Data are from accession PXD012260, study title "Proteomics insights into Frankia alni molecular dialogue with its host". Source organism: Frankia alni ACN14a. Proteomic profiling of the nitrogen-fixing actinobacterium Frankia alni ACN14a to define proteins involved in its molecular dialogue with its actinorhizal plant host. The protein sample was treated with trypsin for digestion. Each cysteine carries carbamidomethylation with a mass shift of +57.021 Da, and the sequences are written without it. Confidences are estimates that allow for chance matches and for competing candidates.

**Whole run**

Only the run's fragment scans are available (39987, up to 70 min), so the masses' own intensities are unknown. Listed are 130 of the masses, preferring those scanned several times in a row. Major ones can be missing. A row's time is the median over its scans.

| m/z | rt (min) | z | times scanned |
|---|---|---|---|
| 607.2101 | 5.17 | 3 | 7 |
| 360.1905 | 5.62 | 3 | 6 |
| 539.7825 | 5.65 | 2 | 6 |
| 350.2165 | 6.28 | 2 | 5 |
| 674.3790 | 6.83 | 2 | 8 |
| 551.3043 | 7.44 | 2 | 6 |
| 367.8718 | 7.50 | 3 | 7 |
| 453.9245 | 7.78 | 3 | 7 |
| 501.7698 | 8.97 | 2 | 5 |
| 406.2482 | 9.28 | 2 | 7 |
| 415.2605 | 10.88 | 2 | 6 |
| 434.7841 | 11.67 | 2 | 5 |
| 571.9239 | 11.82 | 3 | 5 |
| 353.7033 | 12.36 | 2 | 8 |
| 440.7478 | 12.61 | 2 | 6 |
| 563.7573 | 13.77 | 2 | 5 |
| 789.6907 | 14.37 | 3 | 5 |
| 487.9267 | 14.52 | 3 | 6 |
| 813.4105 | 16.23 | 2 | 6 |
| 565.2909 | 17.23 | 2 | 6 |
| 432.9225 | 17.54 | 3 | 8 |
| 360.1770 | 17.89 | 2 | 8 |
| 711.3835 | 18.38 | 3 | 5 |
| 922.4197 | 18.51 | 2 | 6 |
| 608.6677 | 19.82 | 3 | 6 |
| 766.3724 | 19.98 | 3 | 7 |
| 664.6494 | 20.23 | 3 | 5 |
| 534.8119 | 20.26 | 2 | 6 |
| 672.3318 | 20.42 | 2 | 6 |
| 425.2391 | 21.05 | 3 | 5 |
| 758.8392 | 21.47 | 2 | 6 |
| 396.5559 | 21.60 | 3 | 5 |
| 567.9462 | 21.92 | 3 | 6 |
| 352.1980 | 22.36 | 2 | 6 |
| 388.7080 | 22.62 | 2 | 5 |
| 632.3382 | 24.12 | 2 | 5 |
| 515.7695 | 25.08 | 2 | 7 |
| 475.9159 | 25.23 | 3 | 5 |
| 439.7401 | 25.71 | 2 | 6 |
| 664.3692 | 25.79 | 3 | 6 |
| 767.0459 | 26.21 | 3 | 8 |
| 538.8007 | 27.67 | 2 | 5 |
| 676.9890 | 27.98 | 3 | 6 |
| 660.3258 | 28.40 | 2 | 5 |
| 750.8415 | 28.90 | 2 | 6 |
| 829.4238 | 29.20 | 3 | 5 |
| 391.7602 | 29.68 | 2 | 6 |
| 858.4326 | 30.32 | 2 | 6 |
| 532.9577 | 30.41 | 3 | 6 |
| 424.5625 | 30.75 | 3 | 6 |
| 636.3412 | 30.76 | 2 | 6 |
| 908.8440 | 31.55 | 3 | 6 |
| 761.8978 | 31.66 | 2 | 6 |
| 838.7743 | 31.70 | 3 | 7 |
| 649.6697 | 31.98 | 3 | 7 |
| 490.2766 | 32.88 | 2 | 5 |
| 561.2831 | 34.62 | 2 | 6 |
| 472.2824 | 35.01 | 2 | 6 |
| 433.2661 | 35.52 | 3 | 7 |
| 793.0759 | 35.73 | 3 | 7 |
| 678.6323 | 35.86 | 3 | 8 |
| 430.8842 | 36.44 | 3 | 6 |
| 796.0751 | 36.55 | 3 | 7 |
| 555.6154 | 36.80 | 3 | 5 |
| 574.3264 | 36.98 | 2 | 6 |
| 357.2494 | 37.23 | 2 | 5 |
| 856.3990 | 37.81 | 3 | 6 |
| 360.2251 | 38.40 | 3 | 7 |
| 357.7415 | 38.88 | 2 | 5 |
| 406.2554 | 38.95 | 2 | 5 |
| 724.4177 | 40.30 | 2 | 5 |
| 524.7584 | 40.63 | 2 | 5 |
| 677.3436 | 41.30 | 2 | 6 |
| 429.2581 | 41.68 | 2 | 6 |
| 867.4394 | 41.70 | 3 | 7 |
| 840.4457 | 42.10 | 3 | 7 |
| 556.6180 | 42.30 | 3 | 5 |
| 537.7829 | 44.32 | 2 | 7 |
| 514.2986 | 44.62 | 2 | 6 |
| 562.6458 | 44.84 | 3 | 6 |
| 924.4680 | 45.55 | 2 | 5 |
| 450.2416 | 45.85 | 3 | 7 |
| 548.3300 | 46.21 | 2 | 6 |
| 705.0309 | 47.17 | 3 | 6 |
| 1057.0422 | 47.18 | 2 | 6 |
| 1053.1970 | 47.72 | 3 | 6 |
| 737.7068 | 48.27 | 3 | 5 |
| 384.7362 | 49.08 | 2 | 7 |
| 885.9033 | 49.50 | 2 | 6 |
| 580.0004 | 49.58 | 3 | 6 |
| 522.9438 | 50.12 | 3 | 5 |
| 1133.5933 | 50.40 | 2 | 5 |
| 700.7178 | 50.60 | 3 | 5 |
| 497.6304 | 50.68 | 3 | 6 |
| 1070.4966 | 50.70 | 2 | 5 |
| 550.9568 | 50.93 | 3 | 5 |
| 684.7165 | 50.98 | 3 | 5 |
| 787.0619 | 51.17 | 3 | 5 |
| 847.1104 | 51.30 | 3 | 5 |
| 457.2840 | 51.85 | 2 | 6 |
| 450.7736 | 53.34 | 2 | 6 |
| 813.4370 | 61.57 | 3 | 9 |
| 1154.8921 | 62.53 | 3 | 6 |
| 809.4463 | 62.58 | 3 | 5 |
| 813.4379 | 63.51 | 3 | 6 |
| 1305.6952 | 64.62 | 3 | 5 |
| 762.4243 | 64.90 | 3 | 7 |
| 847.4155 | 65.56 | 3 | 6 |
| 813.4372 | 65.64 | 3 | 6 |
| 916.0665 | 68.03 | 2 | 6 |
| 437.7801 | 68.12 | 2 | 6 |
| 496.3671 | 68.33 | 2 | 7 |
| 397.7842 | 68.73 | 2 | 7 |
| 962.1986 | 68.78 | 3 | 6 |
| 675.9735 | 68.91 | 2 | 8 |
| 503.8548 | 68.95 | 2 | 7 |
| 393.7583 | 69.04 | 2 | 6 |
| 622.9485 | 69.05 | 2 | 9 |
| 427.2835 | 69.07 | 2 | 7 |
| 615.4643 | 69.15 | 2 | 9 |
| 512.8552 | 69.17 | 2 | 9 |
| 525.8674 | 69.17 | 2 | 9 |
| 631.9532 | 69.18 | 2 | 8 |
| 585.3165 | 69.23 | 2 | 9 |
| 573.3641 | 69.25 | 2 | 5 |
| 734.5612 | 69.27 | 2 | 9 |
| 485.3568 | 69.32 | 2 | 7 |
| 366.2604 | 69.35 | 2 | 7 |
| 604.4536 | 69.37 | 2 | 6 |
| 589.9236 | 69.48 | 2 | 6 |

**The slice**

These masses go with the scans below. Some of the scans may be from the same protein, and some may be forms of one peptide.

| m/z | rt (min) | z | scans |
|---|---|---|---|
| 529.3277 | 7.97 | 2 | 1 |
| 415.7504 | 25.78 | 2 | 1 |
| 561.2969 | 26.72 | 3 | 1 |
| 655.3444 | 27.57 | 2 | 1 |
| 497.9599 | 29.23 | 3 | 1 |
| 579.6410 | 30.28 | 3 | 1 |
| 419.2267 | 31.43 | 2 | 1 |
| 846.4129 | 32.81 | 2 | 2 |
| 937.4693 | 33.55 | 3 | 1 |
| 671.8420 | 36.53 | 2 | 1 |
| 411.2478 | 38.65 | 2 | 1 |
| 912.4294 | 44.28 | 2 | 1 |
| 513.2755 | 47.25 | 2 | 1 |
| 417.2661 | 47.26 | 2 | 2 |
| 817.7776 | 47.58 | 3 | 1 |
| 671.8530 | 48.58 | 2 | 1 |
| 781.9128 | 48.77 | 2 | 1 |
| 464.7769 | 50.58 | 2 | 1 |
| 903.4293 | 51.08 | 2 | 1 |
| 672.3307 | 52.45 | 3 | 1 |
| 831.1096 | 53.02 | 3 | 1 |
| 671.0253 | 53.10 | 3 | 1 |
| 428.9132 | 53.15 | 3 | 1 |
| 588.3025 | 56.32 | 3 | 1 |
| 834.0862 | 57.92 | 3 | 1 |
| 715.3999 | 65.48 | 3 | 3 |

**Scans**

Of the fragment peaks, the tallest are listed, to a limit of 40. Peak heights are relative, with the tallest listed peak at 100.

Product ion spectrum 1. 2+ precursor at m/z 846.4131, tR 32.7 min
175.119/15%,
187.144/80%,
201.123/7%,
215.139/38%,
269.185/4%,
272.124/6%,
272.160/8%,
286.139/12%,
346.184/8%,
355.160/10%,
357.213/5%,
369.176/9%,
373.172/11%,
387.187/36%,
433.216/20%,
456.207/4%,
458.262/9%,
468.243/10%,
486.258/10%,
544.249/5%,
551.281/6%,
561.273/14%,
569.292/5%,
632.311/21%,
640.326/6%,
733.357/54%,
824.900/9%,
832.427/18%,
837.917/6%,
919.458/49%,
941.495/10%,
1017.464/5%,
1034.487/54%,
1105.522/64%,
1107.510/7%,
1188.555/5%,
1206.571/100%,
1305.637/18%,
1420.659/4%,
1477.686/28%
Peak labels:
ion	m/z
y12	1206.571
a2	187.144
y11	1105.522
y10	1034.487
y7	733.357
y9	919.458
b2	215.139
b4	387.187
y15	1477.686
y6	632.311
y4	433.216
y13	1305.637
y8	832.427
y1	175.119
y5	561.273
internal-LGD	286.139
internal-GDVT	373.172
b5-H2O	468.243
b5	486.258
b4-H2O	369.176
a5	458.262
y3	346.184
b3	272.160
internal-VT	201.123
internal-GDV	272.124
b7-H2O	640.326
b6-H2O	569.292
y10-NH3	1017.464
y5-NH3	544.249
y12-H2O	1188.555
y14	1420.659
Rank 1: TLGDVTADSVTAQSGNR
Assignment confidence: secure, 99%
Source protein: UPF0182 protein FRAAL6027 (FRAAL6027, Q0RD23)

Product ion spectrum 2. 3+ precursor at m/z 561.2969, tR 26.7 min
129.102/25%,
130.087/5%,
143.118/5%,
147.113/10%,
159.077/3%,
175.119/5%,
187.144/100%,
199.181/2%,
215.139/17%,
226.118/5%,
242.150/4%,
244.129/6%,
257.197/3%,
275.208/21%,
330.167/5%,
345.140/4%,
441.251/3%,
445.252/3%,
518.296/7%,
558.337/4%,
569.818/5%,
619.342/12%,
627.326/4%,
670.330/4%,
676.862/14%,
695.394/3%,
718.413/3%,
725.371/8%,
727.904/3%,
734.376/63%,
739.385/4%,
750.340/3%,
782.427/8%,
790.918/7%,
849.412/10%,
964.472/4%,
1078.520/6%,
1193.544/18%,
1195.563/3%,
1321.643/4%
Peak labels:
ion	m/z
a2	187.144
y13^2	734.376
y1-H2O	129.102
y2	275.208
b2	215.139
y12^2	676.862
y6	619.342
y1	147.113
y13-H2O^2	725.371
y14^2	790.918
y5	518.296
internal-DK	244.129
y10^2	569.818
y1-NH3	130.087
b3	330.167
b8	964.472
internal-TGAD	345.140
y11^2	627.326
y7	718.413
y2-H2O	257.197
internal-TG	159.077
Rank 1: TLDVDRYTVTGADKK
Assignment confidence: secure, 99%
Source protein: UPF0182 protein FRAAL6027 (FRAAL6027, Q0RD23)

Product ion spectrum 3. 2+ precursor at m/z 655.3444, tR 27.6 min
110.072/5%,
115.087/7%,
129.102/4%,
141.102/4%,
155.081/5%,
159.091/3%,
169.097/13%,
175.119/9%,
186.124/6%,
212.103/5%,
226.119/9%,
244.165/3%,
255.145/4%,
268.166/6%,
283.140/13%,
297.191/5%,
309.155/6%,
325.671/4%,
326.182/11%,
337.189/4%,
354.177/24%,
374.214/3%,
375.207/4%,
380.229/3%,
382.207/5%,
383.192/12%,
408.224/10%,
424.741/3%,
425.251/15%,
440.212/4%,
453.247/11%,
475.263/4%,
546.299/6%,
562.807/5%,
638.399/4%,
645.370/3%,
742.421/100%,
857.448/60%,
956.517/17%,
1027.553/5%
Peak labels:
ion	m/z
y8	742.421
y9	857.448
b5	354.177
y10	956.517
a6	425.251
internal-PA	169.097
b4	283.140
internal-PAVD	383.192
b6	453.247
a5	326.182
y1	175.119
internal-GPA	226.119
y6	546.299
internal-PAV	268.166
y12^2	562.807
internal-GGP	212.103
y11	1027.553
internal-GP	155.081
a4	255.145
y5	475.263
internal-PA-CO	141.102
y4	374.214
y7	645.370
Rank 1: AGGPAVDPVATGAAR
Assignment confidence: secure, 99%
Source protein: 5'-3' exonuclease (FRAAL3760, Q0RJA9)

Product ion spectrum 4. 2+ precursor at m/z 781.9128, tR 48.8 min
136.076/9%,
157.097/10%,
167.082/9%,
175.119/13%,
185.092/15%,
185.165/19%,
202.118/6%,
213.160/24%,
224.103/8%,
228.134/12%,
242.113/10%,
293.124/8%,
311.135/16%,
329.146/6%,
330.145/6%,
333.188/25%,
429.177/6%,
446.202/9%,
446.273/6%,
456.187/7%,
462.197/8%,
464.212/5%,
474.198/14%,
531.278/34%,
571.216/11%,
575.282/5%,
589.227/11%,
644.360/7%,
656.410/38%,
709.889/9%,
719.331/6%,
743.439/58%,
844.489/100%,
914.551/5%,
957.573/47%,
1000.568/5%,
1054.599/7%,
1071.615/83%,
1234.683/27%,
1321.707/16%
Peak labels:
ion	m/z
y8	844.489
y10	1071.615
y7	743.439
y9	957.573
y6	656.410
y11	1234.683
y3	333.188
b4-H2O	311.135
y12	1321.707
internal-PS	185.092
b5-H2O	474.198
y1	175.119
internal-NL	228.134
b6-NH3	589.227
internal-PS-CO	157.097
b3	242.113
imm(Y)	136.076
internal-PS-H2O	167.082
y13^2	709.889
internal-PSYN	462.197
b3-H2O	224.103
y10-NH3	1054.599
b4	329.146
y4	446.273
b7	719.331
internal-PSYNL	575.282
Rank 1: SGPSYNLTSPLISAR
Assignment confidence: secure, 99%
Source protein: UPF0182 protein FRAAL6027 (FRAAL6027, Q0RD23)

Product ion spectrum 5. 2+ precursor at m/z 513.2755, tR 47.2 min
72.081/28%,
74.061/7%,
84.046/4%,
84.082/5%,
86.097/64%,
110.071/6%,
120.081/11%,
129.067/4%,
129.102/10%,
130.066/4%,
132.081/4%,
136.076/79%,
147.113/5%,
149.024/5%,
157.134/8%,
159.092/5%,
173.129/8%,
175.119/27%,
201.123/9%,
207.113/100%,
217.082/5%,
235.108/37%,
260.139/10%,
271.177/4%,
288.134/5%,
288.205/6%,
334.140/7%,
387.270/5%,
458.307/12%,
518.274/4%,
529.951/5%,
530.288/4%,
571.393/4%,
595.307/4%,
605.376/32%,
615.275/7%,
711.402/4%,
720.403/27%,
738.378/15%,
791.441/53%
Peak labels:
ion	m/z
a2	207.113
imm(Y)	136.076
imm(L/I)	86.097
y7	791.441
b2	235.108
y5	605.376
imm(V)	72.081
y1	175.119
y6	720.403
y4	458.307
imm(F)	120.081
internal-ADF	334.140
y2	288.205
b3-H2O	288.134
y3	387.270
y2-NH3	271.177
Rank 1: AYADFAVLR
Assignment confidence: secure, 99%
Source protein: 5'-3' exonuclease (FRAAL3760, Q0RJA9)

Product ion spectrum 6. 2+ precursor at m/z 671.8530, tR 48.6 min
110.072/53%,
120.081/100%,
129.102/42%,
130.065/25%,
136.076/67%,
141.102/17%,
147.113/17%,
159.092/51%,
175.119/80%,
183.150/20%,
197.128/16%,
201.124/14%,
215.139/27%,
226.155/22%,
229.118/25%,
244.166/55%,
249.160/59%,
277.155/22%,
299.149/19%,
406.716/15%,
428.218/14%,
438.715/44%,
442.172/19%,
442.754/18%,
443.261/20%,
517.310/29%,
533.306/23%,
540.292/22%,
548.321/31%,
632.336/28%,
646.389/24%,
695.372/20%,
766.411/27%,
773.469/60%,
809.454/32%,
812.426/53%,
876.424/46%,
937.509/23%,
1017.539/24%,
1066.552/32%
Peak labels:
ion	m/z
y1	175.119
imm(Y)	136.076
a2	249.160
y9	1066.552
y7	809.454
y6	646.389
y8	937.509
y5	533.306
b2	277.155
Rank 1: YLEQYLTVASR
Assignment confidence: secure, 99%
Source protein: TetR-family transcriptional represor (FRAAL6305, Q0RC99)

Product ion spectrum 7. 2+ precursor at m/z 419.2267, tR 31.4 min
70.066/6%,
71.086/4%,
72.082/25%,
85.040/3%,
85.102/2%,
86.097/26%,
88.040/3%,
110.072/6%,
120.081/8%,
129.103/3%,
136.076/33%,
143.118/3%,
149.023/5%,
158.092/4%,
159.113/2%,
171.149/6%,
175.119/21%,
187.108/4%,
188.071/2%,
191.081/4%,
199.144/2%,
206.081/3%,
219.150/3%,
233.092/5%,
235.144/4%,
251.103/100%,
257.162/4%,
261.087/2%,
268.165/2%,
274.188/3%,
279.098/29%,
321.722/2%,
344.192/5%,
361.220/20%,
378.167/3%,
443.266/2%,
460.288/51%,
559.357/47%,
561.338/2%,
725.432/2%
Peak labels:
ion	m/z
a2	251.103
y4	460.288
y5	559.357
imm(Y)	136.076
b2	279.098
imm(V)	72.082
y1	175.119
y3	361.220
internal-VV-CO	171.149
y3-NH3	344.192
internal-VS	187.108
y1-NH3	158.092
y2-NH3	257.162
b3	378.167
a1	88.040
y2	274.188
internal-VV	199.144
b2-H2O	261.087
y4-NH3	443.266
internal-VS-CO	159.113
Rank 1: DYVVSVR
Assignment confidence: secure, 99%
Source protein: UPF0182 protein FRAAL6027 (FRAAL6027, Q0RD23)

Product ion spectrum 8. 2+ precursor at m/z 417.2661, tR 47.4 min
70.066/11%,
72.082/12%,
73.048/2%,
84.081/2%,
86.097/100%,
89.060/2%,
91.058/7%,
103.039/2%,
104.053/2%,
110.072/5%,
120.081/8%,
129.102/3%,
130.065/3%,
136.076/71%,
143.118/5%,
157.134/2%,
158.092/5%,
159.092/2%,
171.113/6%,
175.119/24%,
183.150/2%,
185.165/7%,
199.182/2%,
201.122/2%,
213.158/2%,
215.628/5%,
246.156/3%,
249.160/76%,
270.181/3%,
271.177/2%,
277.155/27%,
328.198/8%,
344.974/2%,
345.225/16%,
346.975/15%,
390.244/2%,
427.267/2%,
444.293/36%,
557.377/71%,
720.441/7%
Peak labels:
ion	m/z
imm(L/I)	86.097
a2	249.160
imm(Y)	136.076
y5	557.377
y4	444.293
b2	277.155
y1	175.119
y3	345.225
imm(V)	72.082
y3-NH3	328.198
y6	720.441
internal-LV-CO	185.165
internal-GL	171.113
y1-NH3	158.092
internal-GL-CO	143.118
internal-LVG	270.181
internal-LV	213.158
y4-NH3	427.267
y2-NH3	271.177
Rank 1: LYLVGLR
Assignment confidence: secure, 99%
Source protein: Transcriptional regulator (FRAAL1755, Q0RPX2)

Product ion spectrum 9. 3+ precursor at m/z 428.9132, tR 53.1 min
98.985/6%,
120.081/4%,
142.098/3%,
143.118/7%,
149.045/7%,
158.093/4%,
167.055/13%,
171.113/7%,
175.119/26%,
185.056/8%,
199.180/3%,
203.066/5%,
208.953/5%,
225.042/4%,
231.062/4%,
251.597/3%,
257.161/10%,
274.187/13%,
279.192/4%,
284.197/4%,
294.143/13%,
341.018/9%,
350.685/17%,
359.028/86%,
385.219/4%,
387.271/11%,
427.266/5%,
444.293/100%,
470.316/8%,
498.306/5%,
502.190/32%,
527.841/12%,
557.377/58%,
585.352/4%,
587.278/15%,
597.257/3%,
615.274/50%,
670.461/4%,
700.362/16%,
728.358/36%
Peak labels:
ion	m/z
y4	444.293
y5	557.377
b5	615.274
b6	728.358
b4	502.190
y1	175.119
a6	700.362
a5	587.278
y2	274.187
y9^2	527.841
y3	387.271
y2-NH3	257.161
internal-LG	171.113
internal-LG-CO	143.118
internal-DRLI	498.306
a2	203.066
y4-NH3	427.266
y10^2	585.352
internal-DRL	385.219
b2	231.062
internal-ILG	284.197
y6	670.461
y1-NH3	158.093
y5^2	279.192
b4^2	251.597
b5-H2O	597.257
Rank 1: DDDRLILGLVR
Assignment confidence: secure, 99%
Source protein: N-methyltransferase (FRAAL0372, Q0RTQ0)

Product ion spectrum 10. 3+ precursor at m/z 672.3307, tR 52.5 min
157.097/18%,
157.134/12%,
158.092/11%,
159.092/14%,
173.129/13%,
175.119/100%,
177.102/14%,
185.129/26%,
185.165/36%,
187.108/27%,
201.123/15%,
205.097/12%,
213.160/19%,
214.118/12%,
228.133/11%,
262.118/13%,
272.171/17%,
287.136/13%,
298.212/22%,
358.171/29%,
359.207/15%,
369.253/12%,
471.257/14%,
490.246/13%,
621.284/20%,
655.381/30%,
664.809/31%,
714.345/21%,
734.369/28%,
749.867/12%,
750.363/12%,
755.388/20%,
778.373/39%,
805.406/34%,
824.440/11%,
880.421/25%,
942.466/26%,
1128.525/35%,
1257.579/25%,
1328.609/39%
Peak labels:
ion	m/z
y1	175.119
y12	1328.609
y15^2	778.373
y10	1128.525
y7	805.406
y12^2	664.809
y6	734.369
internal-AL	185.129
y8	942.466
y11	1257.579
y17^2	880.421
y13^2	714.345
y5	621.284
b2	157.097
y2	272.171
y3	359.207
internal-GF-CO	177.102
internal-GFG	262.118
y4	490.246
internal-AL-CO	157.134
internal-GVG	214.118
y14^2 isotope	750.363
internal-GF	205.097
y14^2	749.867
y1-NH3	158.092
internal-GAV	228.133
Rank 1: VGVGFGAVAEGEHALMMSPR
Assignment confidence: secure, 99%
Source protein: Endopeptidase IV (Protease IV, signal peptide peptidase) (sppA, Q0RCG7)

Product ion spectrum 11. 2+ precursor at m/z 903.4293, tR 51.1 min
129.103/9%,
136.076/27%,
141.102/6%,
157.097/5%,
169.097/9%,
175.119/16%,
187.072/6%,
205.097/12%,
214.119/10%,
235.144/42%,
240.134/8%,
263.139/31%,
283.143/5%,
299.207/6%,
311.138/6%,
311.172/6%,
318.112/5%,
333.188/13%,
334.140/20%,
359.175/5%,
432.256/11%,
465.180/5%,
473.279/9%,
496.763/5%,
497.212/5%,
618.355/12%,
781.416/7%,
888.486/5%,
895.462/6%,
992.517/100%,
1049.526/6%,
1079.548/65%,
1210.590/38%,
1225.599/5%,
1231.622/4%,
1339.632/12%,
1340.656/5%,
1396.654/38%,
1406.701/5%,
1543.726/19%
Peak labels:
ion	m/z
y9	992.517
y10	1079.548
a2	235.144
y11	1210.590
y13	1396.654
b2	263.139
imm(Y)	136.076
internal-FGE	334.140
y14	1543.726
y1	175.119
y3	333.188
y12	1339.632
y6	618.355
internal-FG	205.097
y4	432.256
internal-VG-CO	129.103
y7	781.416
internal-YF	311.138
internal-GE	187.072
y8	895.462
internal-YF-CO	283.143
internal-FGEM	465.180
internal-GEM	318.112
y9^2	496.763
internal-VG	157.097
Rank 1: VYFGEMSPNYSVVGTR
Assignment confidence: secure, 99%
Source protein: UPF0182 protein FRAAL6027 (FRAAL6027, Q0RD23)

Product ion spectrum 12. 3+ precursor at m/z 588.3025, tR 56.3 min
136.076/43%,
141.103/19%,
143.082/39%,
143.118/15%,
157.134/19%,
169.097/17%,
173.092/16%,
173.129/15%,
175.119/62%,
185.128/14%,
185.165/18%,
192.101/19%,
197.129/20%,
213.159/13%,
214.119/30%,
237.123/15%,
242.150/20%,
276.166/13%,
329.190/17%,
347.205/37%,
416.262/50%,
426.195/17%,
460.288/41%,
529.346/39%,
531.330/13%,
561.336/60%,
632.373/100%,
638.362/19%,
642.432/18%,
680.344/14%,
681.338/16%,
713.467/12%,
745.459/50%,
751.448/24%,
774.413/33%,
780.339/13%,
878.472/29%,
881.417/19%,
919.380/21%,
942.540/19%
Peak labels:
ion	m/z
y6	632.373
y1	175.119
y5	561.336
y7	745.459
y4	460.288
b2	143.082
y3	347.205
b3	214.119
b10	919.380
internal-IA-CO	157.134
internal-VI-CO	185.165
y3-H2O	329.190
internal-AT	173.092
internal-IA	185.128
y2	276.166
internal-VI	213.159
Rank 1: AAAAGFEADDVIATLATR
Assignment confidence: secure, 99%
Source protein: 5'-3' exonuclease (FRAAL3760, Q0RJA9)

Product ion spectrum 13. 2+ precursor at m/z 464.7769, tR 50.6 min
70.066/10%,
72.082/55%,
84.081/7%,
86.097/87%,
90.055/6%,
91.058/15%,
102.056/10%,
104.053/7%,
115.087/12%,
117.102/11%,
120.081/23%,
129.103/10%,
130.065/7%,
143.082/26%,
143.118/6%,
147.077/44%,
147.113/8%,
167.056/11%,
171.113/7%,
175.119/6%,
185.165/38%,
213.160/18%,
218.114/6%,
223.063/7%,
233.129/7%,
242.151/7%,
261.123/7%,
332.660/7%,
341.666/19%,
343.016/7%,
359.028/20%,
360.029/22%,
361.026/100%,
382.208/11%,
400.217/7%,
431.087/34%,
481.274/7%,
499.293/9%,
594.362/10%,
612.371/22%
Peak labels:
ion	m/z
imm(L/I)	86.097
imm(V)	72.082
y2	147.077
a2	185.165
b7	612.371
b2	213.160
b7-H2O	594.362
internal-ALG	242.151
y3	218.114
Rank 1: LVSALGAVAAG
Assignment confidence: probable, 90%
Source protein: 5'-3' exonuclease (FRAAL3760, Q0RJA9)

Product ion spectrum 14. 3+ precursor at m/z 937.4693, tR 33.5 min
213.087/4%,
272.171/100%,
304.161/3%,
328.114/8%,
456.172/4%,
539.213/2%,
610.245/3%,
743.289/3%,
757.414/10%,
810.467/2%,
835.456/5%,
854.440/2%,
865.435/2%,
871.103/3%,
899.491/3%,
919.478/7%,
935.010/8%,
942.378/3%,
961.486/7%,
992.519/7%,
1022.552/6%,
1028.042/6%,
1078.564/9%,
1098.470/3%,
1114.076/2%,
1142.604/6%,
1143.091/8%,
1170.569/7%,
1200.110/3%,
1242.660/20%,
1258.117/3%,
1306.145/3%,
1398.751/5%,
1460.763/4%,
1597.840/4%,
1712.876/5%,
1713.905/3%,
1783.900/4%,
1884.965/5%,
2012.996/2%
Peak labels:
ion	m/z
y2	272.171
y14^2	757.414
y21^2	1078.564
y18^2	935.010
internal-PDD	328.114
y19^2	992.519
y23^2	1142.604
y20^2	1028.042
y13-H2O	1398.751
y16^2	835.456
internal-PD	213.087
internal-PDDGA	456.172
y26^3	871.103
y24^2	1200.110
b11	942.378
y17^2	899.491
y26^2	1306.145
y22^2	1114.076
Rank 1: AGAPDDGATADAQGVPLAPSVTAPHRDPR
Assignment confidence: probable, 90%
Source protein: Endopeptidase IV (Protease IV, signal peptide peptidase) (sppA, Q0RCG7)

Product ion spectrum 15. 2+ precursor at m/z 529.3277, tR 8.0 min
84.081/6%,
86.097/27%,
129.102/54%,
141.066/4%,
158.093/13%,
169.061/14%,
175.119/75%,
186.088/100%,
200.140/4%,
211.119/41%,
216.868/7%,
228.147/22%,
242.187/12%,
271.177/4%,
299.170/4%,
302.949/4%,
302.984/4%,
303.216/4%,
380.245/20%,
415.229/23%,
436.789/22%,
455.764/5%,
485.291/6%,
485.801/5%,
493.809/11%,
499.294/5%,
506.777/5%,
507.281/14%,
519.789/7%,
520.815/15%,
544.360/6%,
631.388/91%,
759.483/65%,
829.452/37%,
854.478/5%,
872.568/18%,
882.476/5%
Peak labels: no ion series assigned
Rank 1: no reliable match

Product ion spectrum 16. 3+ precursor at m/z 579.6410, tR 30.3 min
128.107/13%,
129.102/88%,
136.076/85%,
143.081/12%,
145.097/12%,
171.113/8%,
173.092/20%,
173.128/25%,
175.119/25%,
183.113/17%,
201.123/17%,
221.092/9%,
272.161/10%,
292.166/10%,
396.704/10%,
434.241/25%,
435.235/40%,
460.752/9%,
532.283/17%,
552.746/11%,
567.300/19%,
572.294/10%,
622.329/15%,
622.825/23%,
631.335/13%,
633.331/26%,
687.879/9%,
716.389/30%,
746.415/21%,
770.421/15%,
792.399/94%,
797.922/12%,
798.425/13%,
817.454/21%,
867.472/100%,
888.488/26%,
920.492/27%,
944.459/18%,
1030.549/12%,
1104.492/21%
Peak labels:
ion	m/z
y7	792.399
imm(Y)	136.076
y13^2	716.389
y8	920.492
y1	175.119
y11-NH3^2	622.825
y14^3	532.283
y11-H2O^2	622.329
y11^2	631.335
y14^2 isotope	798.425
y14^2	797.922
b2	143.081
y7^2	396.704
y8^2	460.752
y12^2	687.879
Rank 1: AAYGIQNVKPQSYAAR
Assignment confidence: secure, 99%
Source protein: UPF0182 protein FRAAL6027 (FRAAL6027, Q0RD23)
Probably co-isolated: VTASCICGSDLHPYR, 3+, precursor 579.27. Ions: b2 201.123, b3 272.161, y3 435.235, y4 572.294, y8 944.459, y9 1104.492

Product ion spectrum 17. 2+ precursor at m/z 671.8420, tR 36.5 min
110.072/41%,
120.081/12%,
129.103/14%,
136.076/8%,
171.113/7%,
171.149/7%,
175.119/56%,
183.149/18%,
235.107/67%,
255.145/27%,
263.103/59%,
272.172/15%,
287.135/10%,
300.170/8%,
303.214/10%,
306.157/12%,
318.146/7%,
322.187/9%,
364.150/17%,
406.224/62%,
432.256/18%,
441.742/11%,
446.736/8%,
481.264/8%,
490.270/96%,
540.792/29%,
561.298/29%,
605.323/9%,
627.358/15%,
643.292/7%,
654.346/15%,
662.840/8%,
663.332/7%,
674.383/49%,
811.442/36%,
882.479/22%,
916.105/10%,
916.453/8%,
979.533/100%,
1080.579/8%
Peak labels:
ion	m/z
y9	979.533
y9^2	490.270
a2	235.107
y7^2	406.224
b2	263.103
y1	175.119
y6	674.383
imm(H)	110.072
y7	811.442
y5	561.298
y10^2	540.792
y8	882.479
y4	432.256
b3	364.150
internal-PAH	306.157
imm(F)	120.081
y8^2	441.742
y11-H2O^2	605.323
internal-AHL	322.187
y9-H2O^2	481.264
y10	1080.579
precursor-H2O^2	662.840
precursor-NH3^2	663.332
internal-AV	171.113
Rank 1: DFTPAHLEAVSR
Assignment confidence: secure, 99%
Source protein: Endopeptidase IV (Protease IV, signal peptide peptidase) (sppA, Q0RCG7)

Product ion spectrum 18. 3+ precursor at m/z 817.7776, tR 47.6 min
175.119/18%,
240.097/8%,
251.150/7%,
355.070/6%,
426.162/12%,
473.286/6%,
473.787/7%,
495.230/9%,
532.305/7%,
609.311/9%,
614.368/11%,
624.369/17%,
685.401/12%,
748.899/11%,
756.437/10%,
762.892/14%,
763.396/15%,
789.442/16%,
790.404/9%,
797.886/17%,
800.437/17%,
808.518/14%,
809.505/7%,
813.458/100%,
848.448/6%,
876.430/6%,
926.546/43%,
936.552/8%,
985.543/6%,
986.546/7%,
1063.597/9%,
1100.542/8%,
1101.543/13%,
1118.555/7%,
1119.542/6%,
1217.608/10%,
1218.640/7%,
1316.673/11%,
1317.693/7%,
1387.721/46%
Peak labels:
ion	m/z
y9	813.458
b13	1387.721
y10	926.546
y1	175.119
b14^2 isotope	763.396
b14^2	762.892
b10-H2O isotope	1101.543
y7	685.401
b12	1316.673
y6	614.368
b11	1217.608
y8	756.437
b11^2	609.311
y11	1063.597
b10-H2O	1100.542
b10	1118.555
internal-HI	251.150
y11^2	532.305
Rank 1: YATEDPRVSVVVAHIGAAGTPLAR picked at isotope +1
Assignment confidence: probable, 90%
Source protein: Endopeptidase IV (Protease IV, signal peptide peptidase) (sppA, Q0RCG7)

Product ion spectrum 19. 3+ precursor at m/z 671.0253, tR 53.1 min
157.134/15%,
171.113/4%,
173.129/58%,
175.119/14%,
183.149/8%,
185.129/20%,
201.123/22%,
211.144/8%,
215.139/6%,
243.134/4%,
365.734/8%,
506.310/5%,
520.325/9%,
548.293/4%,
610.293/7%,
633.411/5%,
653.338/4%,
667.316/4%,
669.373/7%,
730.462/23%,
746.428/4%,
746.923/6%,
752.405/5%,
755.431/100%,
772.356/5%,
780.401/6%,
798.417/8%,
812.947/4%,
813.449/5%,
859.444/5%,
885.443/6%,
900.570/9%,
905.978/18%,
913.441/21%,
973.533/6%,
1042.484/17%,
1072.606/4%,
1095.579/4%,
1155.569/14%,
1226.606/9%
Peak labels:
ion	m/z
y14^2	755.431
a2	173.129
y6	730.462
b2	201.123
y17^2	905.978
y1	175.119
y4	520.325
y8	900.570
internal-LP-CO	183.149
internal-LP	211.144
y6^2	365.734
internal-PPRSGD	610.293
y14-NH3^2	746.923
y5	633.411
y15^2 isotope	813.449
internal-GL	171.113
y14-H2O^2	746.428
y15^2	812.947
y10	1072.606
Rank 1: SLADDPPRSGDGLPLVFVR
Assignment confidence: secure, 99%
Source protein: ATP/GTP-binding protein (FRAAL5890, Q0RDF4)
Probably co-isolated: IALEDEYFIAR, 2+, precursor 670.35. Ions: b2 185.129, y4 506.310, y5 669.373, y6 798.417, y7 913.441, y8 1042.484, y9 1155.569, y10 1226.606

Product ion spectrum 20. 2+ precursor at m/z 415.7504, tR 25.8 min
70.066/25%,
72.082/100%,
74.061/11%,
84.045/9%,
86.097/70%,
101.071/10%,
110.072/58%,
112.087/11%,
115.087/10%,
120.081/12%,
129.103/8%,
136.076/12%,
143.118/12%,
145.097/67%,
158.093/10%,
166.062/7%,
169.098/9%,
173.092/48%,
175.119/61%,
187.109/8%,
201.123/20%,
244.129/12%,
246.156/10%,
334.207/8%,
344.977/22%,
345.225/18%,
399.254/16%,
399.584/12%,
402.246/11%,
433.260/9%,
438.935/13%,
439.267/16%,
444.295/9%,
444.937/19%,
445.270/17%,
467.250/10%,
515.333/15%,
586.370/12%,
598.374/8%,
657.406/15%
Peak labels:
ion	m/z
imm(L/I)	86.097
a2	145.097
y1	175.119
b2	173.092
y4	515.333
y6	657.406
y5	586.370
b3	244.129
a1	74.061
y3	402.246
imm(R-NH3)	112.087
y1-NH3	158.093
Rank 1: TAAALLNR picked at isotope +1
Assignment confidence: secure, 99%
Source protein: 5'-3' exonuclease (FRAAL3760, Q0RJA9)

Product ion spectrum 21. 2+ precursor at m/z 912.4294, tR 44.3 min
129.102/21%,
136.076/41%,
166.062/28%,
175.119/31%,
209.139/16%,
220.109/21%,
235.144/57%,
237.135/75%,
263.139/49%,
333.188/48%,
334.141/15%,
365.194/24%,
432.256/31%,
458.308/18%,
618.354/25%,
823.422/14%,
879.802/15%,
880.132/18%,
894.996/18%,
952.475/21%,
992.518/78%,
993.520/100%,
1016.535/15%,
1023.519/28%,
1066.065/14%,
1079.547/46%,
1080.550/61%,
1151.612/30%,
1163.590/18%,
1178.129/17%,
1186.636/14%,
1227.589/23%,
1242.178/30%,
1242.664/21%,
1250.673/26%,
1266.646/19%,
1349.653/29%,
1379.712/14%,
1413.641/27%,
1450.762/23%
Peak labels:
ion	m/z
y9 isotope	993.520
y9	992.518
y10 isotope	1080.550
a2	235.144
b2	263.139
y3	333.188
y10	1079.547
imm(Y)	136.076
y1	175.119
y4	432.256
y6	618.354
internal-FGE	334.141
Rank 1: VYFGEM(ox)SPNYSVVGTR picked at isotope +2
Assignment confidence: probable, 90%
Source protein: UPF0182 protein FRAAL6027 (FRAAL6027, Q0RD23)

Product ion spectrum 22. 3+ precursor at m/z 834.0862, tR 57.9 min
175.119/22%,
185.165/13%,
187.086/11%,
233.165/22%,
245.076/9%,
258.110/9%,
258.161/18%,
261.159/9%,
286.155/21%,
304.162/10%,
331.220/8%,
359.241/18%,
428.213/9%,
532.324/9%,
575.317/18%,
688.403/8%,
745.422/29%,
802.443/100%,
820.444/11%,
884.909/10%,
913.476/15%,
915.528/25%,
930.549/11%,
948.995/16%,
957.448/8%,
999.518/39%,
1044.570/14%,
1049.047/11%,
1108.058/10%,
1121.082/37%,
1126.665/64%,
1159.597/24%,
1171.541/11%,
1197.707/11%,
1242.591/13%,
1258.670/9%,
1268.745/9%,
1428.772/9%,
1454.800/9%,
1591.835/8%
Peak labels:
ion	m/z
y8	802.443
y7	745.422
y9	915.528
y11	1159.597
y1	175.119
b2	286.155
y5	575.317
a2	258.161
y3	359.241
y10	1044.570
b12	1242.591
y22^2	1108.058
y14	1428.772
internal-ADA	258.110
internal-DE	245.076
y12	1258.670
y15	1591.835
y6	688.403
Rank 1: VWTGADAHAYGLVDELGGLTDALR
Assignment confidence: secure, 99%
Source protein: Endopeptidase IV (Protease IV, signal peptide peptidase) (sppA, Q0RCG7)

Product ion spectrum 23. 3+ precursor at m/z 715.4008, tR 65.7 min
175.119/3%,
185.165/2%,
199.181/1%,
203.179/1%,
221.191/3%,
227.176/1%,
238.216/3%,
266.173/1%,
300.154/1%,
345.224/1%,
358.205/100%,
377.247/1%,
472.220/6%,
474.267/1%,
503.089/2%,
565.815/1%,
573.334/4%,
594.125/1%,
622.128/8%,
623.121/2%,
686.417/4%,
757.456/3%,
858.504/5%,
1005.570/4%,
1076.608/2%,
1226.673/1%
Peak labels: no ion series assigned
Rank 1: not identified
Seems to contain ions of: ILADLAVNDAAAFTALVEVAR, 3+, precursor 715.06. Ions: y1 175.119, b2 227.176, y3 345.224, y4 474.267, y5 573.334, y6 686.417, y7 757.456, y8 858.504, y9 1005.570, y10 1076.608

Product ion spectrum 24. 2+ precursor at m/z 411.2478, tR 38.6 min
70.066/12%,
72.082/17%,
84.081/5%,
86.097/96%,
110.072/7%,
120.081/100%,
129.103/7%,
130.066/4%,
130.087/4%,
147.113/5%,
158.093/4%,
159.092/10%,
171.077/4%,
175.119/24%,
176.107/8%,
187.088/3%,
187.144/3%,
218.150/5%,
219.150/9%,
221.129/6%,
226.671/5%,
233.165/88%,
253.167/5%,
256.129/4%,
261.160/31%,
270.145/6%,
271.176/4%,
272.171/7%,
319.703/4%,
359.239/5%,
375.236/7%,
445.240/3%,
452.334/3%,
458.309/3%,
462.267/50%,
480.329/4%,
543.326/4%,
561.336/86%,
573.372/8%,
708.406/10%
Peak labels:
ion	m/z
imm(F)	120.081
imm(L/I)	86.097
a2	233.165
y5	561.336
y4	462.267
b2	261.160
y1	175.119
imm(V)	72.082
y6	708.406
y3	375.236
y2-NH3	271.176
y5-H2O	543.326
y1-NH3	158.093
y4-NH3	445.240
Rank 1: LFVSSLR
Assignment confidence: secure, 99%
Source protein: ATP/GTP-binding protein (FRAAL5890, Q0RDF4)

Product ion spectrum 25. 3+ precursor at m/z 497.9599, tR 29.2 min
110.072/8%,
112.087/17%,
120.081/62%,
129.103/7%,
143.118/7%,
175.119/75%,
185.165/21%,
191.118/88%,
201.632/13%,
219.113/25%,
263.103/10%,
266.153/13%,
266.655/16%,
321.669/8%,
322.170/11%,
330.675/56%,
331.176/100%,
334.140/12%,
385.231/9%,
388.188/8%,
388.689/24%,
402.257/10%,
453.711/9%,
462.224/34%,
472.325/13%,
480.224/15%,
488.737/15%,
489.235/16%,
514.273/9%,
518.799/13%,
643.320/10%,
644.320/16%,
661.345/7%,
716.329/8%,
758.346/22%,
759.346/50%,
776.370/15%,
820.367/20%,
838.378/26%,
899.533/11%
Peak labels:
ion	m/z
y1	175.119
a2	185.165
imm(R-NH3)	112.087
y4	472.325
y9^2	518.799
y8	899.533
imm(H)	110.072
Rank 1: LVDKHAEQVLAIR
Assignment confidence: probable, 90%
Source protein: ATP/GTP-binding protein (FRAAL5890, Q0RDF4)

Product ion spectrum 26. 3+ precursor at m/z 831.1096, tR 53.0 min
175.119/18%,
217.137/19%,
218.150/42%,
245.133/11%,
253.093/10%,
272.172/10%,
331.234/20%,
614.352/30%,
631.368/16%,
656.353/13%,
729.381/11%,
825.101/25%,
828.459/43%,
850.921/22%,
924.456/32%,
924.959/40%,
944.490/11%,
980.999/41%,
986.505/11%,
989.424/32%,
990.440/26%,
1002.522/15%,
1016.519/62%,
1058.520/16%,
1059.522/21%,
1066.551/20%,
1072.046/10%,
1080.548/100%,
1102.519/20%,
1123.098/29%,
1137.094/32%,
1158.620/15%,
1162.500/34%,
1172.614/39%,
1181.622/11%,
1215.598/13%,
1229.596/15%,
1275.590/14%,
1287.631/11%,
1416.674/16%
Peak labels: no ion series assigned
Rank 1: not identified

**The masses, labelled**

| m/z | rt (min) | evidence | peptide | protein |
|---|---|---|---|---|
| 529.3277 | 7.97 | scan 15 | unknown | - |
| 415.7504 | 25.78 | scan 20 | TAAALLNR picked at isotope +1 | 5'-3' exonuclease (Q0RJA9) |
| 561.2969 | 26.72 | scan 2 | TLDVDRYTVTGADKK | FRAAL6027 |
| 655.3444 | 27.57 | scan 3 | AGGPAVDPVATGAAR | 5'-3' exonuclease (Q0RJA9) |
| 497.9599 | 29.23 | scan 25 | LVDKHAEQVLAIR | ATP/GTP-binding protein (Q0RDF4) |
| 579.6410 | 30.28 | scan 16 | AAYGIQNVKPQSYAAR | FRAAL6027 |
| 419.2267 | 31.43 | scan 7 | DYVVSVR | FRAAL6027 |
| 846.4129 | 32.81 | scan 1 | TLGDVTADSVTAQSGNR | FRAAL6027 |
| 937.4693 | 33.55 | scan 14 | AGAPDDGATADAQGVPLAPSVTAPHRDPR | sppA |
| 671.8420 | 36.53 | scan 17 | DFTPAHLEAVSR | sppA |
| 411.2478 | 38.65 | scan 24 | LFVSSLR | ATP/GTP-binding protein (Q0RDF4) |
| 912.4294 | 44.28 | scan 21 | VYFGEM(ox)SPNYSVVGTR picked at isotope +2 | FRAAL6027 |
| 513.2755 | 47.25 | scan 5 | AYADFAVLR | 5'-3' exonuclease (Q0RJA9) |
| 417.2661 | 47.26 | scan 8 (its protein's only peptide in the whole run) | LYLVGLR | Transcriptional regulator (Q0RPX2) (rests on one peptide) |
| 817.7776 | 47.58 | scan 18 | YATEDPRVSVVVAHIGAAGTPLAR picked at isotope +1 | sppA |
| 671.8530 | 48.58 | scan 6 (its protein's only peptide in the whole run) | YLEQYLTVASR | TetR-family transcriptional represor (Q0RC99) (rests on one peptide) |
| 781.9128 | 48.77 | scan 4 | SGPSYNLTSPLISAR | FRAAL6027 |
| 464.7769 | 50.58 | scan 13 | LVSALGAVAAG | 5'-3' exonuclease (Q0RJA9) |
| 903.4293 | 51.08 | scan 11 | VYFGEMSPNYSVVGTR | FRAAL6027 |
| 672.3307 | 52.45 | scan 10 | VGVGFGAVAEGEHALMMSPR | sppA |
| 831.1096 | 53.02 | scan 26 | unknown | - |
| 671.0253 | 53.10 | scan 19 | SLADDPPRSGDGLPLVFVR | ATP/GTP-binding protein (Q0RDF4) |
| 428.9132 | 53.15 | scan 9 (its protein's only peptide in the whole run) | DDDRLILGLVR | N-methyltransferase (Q0RTQ0) (rests on one peptide) |
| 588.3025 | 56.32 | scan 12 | AAAAGFEADDVIATLATR | 5'-3' exonuclease (Q0RJA9) |
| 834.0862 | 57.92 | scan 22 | VWTGADAHAYGLVDELGGLTDALR | sppA |
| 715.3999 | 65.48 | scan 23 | unknown | - |

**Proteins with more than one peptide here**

- Scans 1, 2, 4, 7, 11, 16 and 21: 6 peptides of UPF0182 protein FRAAL6027 (FRAAL6027, Q0RD23). These scans cover residues 329-344, 389-403, 408-414, 476-491, 600-616 and 737-751 of its 1026 residues.
- Scans 3, 5, 12, 13 and 20: 5 peptides of 5'-3' exonuclease (FRAAL3760, Q0RJA9). These scans cover residues 3-17, 161-178, 234-242, 259-266 and 379-389 of its 389 residues.
- Scans 10, 14, 17, 18 and 22: 5 peptides of Endopeptidase IV (Protease IV, signal peptide peptidase) (sppA, Q0RCG7). These scans cover residues 62-85, 179-190, 389-417, 546-565 and 610-633 of its 772 residues.
- Scans 19, 24 and 25: 3 peptides of ATP/GTP-binding protein (FRAAL5890, Q0RDF4). These scans cover residues 90-108, 188-200 and 259-265 of its 402 residues.